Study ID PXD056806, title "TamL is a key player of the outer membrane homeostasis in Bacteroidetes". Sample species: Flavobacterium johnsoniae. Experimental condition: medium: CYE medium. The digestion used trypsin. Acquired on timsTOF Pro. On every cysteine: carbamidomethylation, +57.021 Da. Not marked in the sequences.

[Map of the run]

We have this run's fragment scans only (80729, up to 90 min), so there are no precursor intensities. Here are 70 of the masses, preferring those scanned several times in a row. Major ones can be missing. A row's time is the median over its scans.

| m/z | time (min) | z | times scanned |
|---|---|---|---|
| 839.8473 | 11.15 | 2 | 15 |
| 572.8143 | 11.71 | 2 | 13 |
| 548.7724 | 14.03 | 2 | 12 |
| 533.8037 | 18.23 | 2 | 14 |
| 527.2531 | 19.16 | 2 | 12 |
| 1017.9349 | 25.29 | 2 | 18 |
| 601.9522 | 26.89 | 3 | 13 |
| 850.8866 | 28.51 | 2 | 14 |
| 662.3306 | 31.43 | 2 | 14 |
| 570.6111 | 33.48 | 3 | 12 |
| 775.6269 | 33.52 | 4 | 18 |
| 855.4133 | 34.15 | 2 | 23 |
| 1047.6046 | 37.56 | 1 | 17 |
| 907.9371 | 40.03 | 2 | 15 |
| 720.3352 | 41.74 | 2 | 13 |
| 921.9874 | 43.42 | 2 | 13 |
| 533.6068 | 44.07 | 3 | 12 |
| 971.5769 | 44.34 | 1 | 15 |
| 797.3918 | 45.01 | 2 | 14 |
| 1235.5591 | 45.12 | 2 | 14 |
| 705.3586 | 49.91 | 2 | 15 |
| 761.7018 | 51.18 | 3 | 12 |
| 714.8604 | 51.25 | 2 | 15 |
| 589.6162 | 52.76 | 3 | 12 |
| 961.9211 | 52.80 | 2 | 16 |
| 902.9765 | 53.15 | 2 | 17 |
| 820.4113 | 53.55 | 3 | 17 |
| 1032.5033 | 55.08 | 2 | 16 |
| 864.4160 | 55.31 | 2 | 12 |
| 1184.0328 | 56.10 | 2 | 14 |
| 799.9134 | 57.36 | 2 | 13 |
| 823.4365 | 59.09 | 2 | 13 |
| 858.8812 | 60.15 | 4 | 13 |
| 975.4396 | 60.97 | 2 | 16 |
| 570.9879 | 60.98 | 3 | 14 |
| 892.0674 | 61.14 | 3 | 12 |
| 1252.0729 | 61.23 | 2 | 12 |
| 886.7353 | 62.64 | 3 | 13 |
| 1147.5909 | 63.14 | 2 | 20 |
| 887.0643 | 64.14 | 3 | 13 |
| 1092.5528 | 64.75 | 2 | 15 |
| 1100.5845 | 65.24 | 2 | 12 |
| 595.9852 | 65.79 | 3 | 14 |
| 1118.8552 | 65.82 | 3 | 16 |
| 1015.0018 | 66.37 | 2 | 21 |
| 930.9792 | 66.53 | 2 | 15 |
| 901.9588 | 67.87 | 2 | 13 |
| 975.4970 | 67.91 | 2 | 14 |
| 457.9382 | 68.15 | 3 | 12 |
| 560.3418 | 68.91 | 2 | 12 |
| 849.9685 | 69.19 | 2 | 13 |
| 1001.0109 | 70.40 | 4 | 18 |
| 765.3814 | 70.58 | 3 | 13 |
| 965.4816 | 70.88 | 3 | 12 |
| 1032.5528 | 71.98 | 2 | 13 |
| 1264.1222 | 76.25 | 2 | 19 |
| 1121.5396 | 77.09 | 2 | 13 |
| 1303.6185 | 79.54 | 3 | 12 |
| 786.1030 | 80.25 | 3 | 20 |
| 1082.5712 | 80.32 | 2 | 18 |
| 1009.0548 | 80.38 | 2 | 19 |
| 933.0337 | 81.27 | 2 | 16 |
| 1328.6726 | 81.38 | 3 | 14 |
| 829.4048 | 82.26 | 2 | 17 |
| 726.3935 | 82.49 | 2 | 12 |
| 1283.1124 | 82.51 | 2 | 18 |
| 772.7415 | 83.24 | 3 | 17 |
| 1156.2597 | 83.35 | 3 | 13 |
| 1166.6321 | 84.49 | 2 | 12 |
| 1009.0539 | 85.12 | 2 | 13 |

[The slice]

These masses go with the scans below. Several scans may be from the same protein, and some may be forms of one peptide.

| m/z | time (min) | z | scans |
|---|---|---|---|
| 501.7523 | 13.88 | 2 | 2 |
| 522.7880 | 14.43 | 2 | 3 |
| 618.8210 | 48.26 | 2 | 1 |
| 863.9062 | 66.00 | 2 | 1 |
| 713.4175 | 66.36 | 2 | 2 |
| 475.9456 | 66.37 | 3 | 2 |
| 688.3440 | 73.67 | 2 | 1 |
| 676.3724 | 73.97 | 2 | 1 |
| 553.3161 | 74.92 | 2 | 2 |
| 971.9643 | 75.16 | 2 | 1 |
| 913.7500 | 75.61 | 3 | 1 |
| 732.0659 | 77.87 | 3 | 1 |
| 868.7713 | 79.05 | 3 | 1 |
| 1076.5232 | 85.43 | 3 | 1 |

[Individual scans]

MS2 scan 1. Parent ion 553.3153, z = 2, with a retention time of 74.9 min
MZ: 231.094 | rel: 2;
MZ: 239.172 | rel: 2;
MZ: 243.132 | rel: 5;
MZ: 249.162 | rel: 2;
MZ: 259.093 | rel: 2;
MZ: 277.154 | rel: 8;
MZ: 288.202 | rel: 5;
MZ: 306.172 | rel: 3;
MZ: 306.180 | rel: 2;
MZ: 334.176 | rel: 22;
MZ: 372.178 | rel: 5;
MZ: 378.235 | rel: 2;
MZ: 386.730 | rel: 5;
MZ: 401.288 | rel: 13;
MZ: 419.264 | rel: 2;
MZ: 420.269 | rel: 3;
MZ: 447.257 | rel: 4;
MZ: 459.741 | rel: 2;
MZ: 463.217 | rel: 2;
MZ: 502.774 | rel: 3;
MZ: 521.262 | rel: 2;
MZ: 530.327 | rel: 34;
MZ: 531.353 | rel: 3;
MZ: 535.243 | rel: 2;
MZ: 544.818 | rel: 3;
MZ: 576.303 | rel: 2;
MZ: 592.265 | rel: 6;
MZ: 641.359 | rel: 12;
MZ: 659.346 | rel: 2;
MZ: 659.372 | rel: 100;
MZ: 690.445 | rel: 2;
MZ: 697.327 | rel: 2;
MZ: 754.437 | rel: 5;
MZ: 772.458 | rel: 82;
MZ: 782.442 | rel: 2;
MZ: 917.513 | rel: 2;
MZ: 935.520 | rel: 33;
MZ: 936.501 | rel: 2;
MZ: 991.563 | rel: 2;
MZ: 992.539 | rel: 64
Fragment assignments:
y2 +LR 288.202
y4 +LE 530.327
y5 +E 659.372
y6 +L 772.458
y6^2+ 386.730
b3 +YGL 334.176
b4 +L 447.257
b5 +E 576.303
y5-18 641.359
y6-18 754.437
a3 306.180
a4 419.264
internal LE 243.132
internal ELE 372.178
Peptide call: YGLLELELR (60%) / YGLLLEELR (15%)

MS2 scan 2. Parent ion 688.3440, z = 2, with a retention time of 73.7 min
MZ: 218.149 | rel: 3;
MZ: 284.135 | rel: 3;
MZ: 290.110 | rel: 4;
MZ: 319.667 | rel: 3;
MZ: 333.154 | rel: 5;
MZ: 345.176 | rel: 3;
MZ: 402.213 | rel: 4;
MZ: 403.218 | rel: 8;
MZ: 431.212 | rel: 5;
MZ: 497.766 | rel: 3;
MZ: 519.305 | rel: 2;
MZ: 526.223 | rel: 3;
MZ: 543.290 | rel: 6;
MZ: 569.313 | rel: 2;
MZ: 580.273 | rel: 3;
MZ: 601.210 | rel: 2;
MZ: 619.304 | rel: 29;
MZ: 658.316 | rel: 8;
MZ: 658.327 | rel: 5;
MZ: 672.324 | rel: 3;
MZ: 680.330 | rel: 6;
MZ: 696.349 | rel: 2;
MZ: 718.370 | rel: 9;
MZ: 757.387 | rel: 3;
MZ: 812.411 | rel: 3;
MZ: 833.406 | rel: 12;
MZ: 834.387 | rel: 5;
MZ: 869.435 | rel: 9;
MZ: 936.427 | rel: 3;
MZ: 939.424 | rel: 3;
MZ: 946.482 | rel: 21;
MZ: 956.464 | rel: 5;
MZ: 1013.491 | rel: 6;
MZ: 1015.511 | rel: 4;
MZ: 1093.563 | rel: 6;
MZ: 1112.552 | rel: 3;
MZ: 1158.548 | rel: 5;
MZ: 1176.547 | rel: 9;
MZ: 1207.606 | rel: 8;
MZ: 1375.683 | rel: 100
Fragment assignments:
y2 +AK 218.149
y7 619.304
y8 +V 718.370
y9 +D 833.406
y10 +L 946.482
y11 +F 1093.563
y12 +N 1207.606
b5 543.290
b6 +D 658.316
b7 +V 757.387
b12 1158.548
prec 1375.683
internal ANF 333.154
Peptide call: PANFLDVGGTADAK (99%)

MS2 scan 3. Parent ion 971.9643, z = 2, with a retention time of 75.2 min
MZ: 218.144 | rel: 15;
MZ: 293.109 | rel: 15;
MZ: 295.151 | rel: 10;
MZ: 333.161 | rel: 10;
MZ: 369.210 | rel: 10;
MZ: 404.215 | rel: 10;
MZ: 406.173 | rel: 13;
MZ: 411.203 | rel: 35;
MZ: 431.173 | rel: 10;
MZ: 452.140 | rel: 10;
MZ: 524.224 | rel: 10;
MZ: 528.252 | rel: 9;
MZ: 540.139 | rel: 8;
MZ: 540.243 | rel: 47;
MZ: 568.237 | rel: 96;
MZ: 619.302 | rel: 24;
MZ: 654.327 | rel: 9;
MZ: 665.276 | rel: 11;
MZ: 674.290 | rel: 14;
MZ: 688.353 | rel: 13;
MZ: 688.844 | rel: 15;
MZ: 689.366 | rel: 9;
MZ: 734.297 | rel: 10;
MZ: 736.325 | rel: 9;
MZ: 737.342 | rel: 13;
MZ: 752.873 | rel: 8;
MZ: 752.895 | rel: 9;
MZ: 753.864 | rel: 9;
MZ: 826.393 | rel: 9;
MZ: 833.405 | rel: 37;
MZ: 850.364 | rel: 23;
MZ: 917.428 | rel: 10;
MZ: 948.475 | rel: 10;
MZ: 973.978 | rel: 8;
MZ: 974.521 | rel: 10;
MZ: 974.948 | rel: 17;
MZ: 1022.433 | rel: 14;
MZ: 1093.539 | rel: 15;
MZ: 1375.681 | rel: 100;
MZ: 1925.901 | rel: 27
Against scan 2, the neutral mass is about 567.24 Da heavier. Shared peaks include scan 2's y7, y9 and y11.
Fragment assignments:
y4 404.215
y7 +GGT 619.302
y9 +DV 833.405
y11 +FL 1093.539
y14 +PAN 1375.681
y14^2+ 688.353
y15^2+ +E 752.873
y16^2+ +F 826.393
b5 568.237
b7 +PA 736.325
b8 +N 850.364
a5 540.243
Peptide call: YAGFEPANFLDVGGTADAK (90%)

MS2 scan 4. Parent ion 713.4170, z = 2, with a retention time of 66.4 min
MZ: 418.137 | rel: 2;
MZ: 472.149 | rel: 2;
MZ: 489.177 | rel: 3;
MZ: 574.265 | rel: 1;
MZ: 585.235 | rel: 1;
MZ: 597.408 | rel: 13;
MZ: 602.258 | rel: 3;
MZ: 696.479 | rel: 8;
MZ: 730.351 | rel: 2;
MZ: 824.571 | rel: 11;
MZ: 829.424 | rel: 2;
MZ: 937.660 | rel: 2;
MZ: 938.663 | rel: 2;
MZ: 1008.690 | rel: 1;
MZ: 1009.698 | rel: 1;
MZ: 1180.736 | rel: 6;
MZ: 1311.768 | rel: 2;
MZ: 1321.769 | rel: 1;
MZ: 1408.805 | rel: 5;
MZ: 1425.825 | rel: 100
Fragment assignments:
y5 597.408
y6 +V 696.479
y7 +K 824.571
y8 +I 937.660
y9 +A 1008.690
y11 +GD 1180.736
y12 +M 1311.768
b4 418.137
b5 +A 489.177
b6 +I 602.258
b7 +K 730.351
b8 +V 829.424
b5-17 472.149
b6-17 585.235
a6 574.265
prec 1425.825
y9 iso1 1009.698
Peptide call: NMGDAIKVPIIVR (99%)

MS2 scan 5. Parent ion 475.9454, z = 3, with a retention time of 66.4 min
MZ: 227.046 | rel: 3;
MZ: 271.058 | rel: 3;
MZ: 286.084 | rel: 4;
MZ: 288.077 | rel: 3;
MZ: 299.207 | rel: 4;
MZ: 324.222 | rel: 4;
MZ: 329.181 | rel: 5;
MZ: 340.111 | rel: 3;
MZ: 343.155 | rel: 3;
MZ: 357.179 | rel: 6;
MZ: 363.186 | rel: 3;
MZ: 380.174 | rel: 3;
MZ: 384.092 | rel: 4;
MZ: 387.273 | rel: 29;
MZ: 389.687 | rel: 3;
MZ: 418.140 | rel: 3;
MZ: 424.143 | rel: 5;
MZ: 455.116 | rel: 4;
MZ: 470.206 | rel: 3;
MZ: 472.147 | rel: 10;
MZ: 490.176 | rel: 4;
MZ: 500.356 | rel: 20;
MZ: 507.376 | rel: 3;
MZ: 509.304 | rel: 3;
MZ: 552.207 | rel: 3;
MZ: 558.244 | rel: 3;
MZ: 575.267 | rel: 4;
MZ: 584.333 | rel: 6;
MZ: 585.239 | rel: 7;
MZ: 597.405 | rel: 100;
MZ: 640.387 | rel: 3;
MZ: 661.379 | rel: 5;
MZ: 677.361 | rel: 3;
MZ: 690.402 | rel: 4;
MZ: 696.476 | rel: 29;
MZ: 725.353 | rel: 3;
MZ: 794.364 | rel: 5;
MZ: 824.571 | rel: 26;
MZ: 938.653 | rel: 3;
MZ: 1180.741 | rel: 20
Same neutral mass as scan 4, at another charge and at about the same time. Shared peaks include scan 4's b4, y5, y6, y7 and y11.
Fragment assignments:
y3 +IVR 387.273
y4 +I 500.356
y5 +P 597.405
y5^2+ 299.207
y6 +V 696.476
y7 +K 824.571
y11 1180.741
b4 418.140
b3-17 286.084
b5-17 472.147
b6-17 585.239
internal GDAI 357.179
Peptide call: NMGDAIKVPIIVR (99%)

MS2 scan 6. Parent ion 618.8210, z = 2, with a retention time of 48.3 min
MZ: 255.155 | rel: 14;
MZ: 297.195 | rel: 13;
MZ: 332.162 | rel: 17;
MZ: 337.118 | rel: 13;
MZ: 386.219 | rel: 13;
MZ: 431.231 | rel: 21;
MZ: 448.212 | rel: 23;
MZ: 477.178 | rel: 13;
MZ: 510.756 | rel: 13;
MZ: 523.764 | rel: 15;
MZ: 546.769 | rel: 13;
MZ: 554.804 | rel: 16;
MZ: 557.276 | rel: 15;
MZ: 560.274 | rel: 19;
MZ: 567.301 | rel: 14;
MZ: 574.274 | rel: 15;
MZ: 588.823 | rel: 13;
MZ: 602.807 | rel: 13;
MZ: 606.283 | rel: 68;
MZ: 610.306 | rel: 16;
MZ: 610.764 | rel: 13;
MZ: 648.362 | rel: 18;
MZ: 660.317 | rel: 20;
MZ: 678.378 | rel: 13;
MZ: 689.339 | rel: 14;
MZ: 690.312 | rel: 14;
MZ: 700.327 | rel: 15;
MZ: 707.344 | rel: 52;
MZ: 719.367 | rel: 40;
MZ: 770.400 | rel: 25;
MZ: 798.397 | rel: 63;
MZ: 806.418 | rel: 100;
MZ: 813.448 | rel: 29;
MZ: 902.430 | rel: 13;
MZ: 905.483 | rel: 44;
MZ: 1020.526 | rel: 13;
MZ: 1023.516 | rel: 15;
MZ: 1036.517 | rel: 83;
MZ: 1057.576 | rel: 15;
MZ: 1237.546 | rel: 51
Fragment assignments:
y5 560.274
y6 +F 707.344
y7 +V 806.418
y8 +V 905.483
y9 +M 1036.517
b3 +TVM 332.162
b4 +V 431.231
y6-17 690.312
prec-17^2+ 610.306
Peptide call: TVMVVFNNNAK (99%)

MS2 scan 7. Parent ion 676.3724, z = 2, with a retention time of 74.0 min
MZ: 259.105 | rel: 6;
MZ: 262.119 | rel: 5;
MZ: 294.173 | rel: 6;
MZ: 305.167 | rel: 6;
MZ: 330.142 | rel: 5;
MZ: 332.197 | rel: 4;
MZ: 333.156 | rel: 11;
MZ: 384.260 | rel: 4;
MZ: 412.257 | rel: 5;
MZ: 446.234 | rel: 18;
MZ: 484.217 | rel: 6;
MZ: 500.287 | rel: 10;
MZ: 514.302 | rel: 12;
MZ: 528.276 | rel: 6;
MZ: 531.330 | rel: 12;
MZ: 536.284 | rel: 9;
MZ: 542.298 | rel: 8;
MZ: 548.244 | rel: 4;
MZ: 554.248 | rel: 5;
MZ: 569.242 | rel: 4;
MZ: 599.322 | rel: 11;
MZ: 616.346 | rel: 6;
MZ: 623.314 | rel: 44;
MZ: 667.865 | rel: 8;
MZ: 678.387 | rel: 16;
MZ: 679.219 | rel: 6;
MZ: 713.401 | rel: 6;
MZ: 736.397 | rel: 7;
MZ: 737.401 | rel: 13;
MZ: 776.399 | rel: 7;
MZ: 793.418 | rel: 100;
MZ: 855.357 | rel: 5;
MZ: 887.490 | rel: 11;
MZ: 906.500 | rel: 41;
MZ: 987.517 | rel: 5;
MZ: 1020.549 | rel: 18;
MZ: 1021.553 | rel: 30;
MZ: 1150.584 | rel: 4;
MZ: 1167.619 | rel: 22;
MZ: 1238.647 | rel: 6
Fragment assignments:
y5 536.284
y6 +S 623.314
y7 +L 736.397
y8 +G 793.418
y9 +L 906.500
y10 +N 1020.549
y11 +F 1167.619
y12 +A 1238.647
b3 +IAF 332.197
b4 +N 446.234
b6 +LG 616.346
b10 987.517
y8-17 776.399
y11-17 1150.584
b5-17 542.298
b6-17 599.322
prec-17^2+ 667.865
internal SGN 259.105
internal FN 262.119
internal SGNA 330.142
internal AFN 333.156
Peptide call: IAFNLGLSGNAFK (99%)

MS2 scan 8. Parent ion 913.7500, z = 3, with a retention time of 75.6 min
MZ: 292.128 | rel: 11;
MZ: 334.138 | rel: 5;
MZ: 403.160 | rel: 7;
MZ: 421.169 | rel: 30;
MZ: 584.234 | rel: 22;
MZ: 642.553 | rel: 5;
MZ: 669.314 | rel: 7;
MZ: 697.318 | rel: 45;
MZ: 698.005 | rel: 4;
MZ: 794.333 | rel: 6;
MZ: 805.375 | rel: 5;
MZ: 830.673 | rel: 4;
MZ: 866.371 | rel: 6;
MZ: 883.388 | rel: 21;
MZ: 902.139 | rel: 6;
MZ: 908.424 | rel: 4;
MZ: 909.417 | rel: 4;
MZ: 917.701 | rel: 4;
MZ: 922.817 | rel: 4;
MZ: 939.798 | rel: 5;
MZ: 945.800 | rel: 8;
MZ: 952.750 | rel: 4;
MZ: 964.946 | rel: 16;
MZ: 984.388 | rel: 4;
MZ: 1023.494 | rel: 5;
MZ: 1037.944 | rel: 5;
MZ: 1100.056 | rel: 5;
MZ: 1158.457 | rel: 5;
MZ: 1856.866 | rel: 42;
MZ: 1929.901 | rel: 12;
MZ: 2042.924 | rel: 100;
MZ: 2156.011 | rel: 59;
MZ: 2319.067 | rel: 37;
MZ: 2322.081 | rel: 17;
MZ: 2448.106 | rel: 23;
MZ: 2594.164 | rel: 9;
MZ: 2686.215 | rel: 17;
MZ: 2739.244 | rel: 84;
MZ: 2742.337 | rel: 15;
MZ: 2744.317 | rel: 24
Fragment assignments:
y16 1856.866
y18 +DA 2042.924
y19 +L 2156.011
y20 +Y 2319.067
y21 +E 2448.106
b3 +SGF 292.128
b4 +E 421.169
b5 +Y 584.234
b6 +L 697.318
b8 +DA 883.388
b4-18 403.160
b7-18 794.333
prec 2739.244
internal GFE 334.138
Peptide call: SGFEYLDAPLGCTGHNSCPVWMLK (60%)

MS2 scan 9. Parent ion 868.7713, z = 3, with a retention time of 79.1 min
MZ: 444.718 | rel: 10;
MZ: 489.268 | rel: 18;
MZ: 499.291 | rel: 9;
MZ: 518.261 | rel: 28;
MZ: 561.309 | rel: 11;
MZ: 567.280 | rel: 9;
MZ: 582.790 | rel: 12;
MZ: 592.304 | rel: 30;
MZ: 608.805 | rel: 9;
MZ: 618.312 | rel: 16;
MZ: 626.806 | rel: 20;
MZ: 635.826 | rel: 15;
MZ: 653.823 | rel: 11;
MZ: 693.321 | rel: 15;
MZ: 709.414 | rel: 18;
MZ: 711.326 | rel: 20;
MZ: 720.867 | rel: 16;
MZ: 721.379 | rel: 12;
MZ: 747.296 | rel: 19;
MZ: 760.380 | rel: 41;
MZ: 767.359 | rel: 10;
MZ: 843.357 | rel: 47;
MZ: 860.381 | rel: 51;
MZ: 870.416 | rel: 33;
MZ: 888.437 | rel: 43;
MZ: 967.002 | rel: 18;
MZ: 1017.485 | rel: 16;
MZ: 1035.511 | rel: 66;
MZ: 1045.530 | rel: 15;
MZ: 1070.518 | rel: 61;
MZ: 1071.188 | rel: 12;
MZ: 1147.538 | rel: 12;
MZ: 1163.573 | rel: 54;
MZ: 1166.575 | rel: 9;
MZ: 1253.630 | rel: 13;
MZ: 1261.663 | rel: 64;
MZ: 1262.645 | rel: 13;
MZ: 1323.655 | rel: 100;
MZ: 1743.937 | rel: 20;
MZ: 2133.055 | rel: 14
Fragment assignments:
y4 489.268
y7 +EAA 760.380
y8 +Q 888.437
y8^2+ 444.718
y9 +F 1035.511
y9^2+ 518.261
y10 +Q 1163.573
y11 +V 1262.645
y16 1743.937
y20 2133.055
b8 860.381
b10 +PI 1070.518
y8-18 870.416
y9-18 1017.485
b5-18 567.280
b7-18 711.326
b8-17 843.357
b11-17 1166.575
b12-17 1253.630
b13-18 1323.655
Peptide call: ELIDNSGMPILSAVQFQEAADQVK with an M+1 precursor (90%)

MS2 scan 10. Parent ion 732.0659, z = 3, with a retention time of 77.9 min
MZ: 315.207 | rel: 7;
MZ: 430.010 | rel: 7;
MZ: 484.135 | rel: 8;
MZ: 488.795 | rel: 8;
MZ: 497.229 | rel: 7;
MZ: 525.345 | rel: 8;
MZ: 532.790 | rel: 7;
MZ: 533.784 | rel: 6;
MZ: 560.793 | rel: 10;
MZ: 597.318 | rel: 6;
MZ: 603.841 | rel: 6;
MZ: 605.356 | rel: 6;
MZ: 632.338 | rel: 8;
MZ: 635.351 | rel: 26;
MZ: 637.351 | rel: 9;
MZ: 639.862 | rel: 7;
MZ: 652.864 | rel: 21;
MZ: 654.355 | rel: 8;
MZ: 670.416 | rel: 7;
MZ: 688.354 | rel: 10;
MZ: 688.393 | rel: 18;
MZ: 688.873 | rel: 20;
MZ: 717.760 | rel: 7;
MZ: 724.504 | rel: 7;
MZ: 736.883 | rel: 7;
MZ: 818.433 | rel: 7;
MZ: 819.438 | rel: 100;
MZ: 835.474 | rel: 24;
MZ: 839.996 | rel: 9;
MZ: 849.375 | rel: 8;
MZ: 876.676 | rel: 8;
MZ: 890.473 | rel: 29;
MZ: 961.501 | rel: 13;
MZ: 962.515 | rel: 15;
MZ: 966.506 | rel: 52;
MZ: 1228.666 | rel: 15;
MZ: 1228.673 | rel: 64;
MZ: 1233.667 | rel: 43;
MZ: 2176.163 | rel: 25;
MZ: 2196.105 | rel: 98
Fragment assignments:
y5 635.351
y7 +SP 819.438
y8 +A 890.473
y9 +A 961.501
y12 +PGL 1228.666
b5 525.345
b6 +Y 688.393
b7 +F 835.474
b8 +M 966.506
b10^2+ +PG 560.793
b11 +L 1233.667
b12^2+ +A 652.864
b7-17 818.433
Peptide call: SKIPVYFMPGLAASPAIFER (90%)

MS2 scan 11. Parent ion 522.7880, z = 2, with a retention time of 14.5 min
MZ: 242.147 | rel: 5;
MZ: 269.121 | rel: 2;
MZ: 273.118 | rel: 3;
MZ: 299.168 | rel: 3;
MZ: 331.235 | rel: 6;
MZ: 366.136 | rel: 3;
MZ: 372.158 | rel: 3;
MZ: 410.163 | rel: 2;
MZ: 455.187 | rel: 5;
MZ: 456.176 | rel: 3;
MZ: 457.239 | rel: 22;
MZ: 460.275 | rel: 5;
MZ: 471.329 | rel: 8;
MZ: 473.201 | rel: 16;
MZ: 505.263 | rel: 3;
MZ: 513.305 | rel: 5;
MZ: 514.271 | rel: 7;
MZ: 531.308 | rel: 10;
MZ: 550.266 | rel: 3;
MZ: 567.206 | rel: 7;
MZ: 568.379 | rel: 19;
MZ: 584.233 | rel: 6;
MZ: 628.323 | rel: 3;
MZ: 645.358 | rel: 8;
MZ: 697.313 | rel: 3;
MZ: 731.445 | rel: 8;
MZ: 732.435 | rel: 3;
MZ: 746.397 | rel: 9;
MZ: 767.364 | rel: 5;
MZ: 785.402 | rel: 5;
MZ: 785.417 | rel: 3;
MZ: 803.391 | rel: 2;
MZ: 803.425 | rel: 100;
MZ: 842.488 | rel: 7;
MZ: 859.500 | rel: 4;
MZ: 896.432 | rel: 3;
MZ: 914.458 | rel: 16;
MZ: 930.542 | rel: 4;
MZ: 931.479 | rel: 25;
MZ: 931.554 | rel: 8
Fragment assignments:
y3 +IAK 331.235
y4 +E 460.275
y5 +A 531.308
y6 +N 645.358
y7 +T 746.397
y8 +G 803.425
y9 +Q 931.479
b2 +LQ 242.147
b3 +G 299.168
b5 +TN 514.271
y5-18 513.305
y6-17 628.323
y8-18 785.417
y9-17 914.458
y9-18^2+ 457.239
b7-17 697.313
internal GTN 273.118
Peptide call: LQGTNAEIAK (99%)

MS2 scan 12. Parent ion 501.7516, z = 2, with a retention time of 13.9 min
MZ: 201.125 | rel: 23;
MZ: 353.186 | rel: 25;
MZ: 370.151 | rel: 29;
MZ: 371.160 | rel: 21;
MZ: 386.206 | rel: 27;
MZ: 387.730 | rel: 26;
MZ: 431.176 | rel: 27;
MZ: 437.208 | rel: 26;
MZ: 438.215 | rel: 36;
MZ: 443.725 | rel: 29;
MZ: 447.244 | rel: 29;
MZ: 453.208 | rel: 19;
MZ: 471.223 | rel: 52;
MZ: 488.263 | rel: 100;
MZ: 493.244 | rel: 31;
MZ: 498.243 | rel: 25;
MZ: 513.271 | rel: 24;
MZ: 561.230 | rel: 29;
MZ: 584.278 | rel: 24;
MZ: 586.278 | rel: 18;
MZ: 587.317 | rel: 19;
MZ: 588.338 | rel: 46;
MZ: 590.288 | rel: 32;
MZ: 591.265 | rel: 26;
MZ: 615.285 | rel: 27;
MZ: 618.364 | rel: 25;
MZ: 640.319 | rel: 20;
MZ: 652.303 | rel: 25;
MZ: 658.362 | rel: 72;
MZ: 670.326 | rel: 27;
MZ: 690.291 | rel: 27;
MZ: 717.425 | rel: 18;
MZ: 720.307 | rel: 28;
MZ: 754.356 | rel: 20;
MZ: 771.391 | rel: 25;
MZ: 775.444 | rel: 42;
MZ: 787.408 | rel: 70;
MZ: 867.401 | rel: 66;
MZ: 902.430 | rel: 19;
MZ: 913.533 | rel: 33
Fragment assignments:
y4 488.263
y6 +AV 658.362
y7 +E 787.408
b6 652.303
prec-17^2+ 493.244
Peptide call: TNEAVHFGK (95%)

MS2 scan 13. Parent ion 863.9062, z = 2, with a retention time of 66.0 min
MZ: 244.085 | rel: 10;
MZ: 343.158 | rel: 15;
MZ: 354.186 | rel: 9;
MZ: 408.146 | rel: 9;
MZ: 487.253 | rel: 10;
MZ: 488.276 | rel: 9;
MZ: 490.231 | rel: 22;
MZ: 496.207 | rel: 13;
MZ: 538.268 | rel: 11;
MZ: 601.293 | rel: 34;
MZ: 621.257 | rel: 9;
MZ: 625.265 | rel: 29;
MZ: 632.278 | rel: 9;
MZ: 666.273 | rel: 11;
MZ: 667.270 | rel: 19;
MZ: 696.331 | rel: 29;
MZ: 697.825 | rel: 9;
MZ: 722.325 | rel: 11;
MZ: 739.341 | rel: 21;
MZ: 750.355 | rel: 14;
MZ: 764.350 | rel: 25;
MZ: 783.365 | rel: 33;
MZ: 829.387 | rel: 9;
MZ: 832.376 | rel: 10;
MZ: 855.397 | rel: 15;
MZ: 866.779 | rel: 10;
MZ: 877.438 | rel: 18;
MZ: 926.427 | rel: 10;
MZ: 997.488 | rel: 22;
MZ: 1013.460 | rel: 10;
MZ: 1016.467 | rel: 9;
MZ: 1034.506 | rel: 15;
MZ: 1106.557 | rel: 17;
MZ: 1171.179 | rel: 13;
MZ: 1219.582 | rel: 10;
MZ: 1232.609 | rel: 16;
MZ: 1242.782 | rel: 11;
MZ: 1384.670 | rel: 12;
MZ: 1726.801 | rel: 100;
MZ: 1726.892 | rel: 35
Fragment assignments:
y4 538.268
y6 +GT 696.331
y7 +S 783.365
y9 +TL 997.488
b5 496.207
y13-18^2+ 739.341
b6-18 625.265
b9-18 926.427
b10-18 1013.460
prec-17^2+ 855.397
prec 1726.801
Peptide call: SGSYTFSTLSGTFTDR (90%)

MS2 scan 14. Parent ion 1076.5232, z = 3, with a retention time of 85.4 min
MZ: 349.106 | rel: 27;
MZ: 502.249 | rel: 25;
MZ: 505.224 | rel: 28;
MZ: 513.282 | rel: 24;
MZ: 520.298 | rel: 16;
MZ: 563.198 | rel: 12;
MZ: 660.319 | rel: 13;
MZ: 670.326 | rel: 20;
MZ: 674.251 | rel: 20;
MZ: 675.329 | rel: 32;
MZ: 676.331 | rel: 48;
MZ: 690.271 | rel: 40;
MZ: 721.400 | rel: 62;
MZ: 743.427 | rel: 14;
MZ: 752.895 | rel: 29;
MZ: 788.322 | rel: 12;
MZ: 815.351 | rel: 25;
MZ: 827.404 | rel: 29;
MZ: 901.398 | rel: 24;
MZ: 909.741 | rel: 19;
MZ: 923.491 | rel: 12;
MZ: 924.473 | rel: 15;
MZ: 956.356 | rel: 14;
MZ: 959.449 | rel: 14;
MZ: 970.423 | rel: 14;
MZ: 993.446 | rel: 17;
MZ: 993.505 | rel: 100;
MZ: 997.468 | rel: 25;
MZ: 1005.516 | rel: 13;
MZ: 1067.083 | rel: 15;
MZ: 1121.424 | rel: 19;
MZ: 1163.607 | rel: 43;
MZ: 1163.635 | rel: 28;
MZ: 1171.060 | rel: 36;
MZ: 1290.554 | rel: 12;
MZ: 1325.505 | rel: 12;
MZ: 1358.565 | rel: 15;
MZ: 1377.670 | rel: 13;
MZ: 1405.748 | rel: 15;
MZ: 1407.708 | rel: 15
Fragment assignments:
y9 993.505
y11 +GL 1163.607
y15^2+ 752.895
b6 676.331
Peptide call: EVGLNYVDLDGTVGCMVNGAGLAMATMDLIK (60%)

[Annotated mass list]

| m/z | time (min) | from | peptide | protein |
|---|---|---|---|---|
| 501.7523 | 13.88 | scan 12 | TNEAVHFGK | Candidate alpha glycosidase Glycoside hydrolase family 13 (A5FK36) |
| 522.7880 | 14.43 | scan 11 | LQGTNAEIAK | sucC |
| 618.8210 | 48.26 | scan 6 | TVMVVFNNNAK | Candidate alpha glycosidase Glycoside hydrolase family 13 (A5FK36) |
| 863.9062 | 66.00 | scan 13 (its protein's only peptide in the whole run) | SGSYTFSTLSGTFTDR | T9SS C-terminal target domain-containing protein (A5FGD6) (rests on one peptide) |
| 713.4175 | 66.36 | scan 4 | NMGDAIKVPIIVR | sucC |
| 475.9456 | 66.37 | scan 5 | NMGDAIKVPIIVR | sucC |
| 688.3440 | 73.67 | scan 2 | PANFLDVGGTADAK | sucC |
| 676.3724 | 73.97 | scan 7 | IAFNLGLSGNAFK | sucC |
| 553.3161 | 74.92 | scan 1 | YGLLELELR (uncertain) | - |
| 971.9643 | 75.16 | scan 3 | YAGFEPANFLDVGGTADAK | sucC |
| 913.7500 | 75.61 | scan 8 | SGFEYLDAPLGCTGHNSCPVWMLK (uncertain) | GCN5-related N-acetyltransferase (A5F9R4), if the peptide is right |
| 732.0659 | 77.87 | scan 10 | SKIPVYFMPGLAASPAIFER | Pimeloyl-ACP methyl ester carboxylesterase (A0A1M7DX26) |
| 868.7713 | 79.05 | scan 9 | ELIDNSGMPILSAVQFQEAADQVK with an M+1 precursor | sucC |
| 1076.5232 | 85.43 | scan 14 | EVGLNYVDLDGTVGCMVNGAGLAMATMDLIK (uncertain) | sucC, if the peptide is right |

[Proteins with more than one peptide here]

- Scans 2, 3, 4, 5, 7, 9 and 11: 6 peptides of Succinate--CoA ligase [ADP-forming] subunit beta (sucC, A5FHX8). These scans cover residues 172-184, 287-305 and 347-393 of its 397 residues. Scan 14 may belong here too.
- Scans 6 and 12: 2 peptides of Candidate alpha glycosidase Glycoside hydrolase family 13 (Fjoh_1399, A5FK36). These scans cover residues 534-542 and 563-573 of its 620 residues.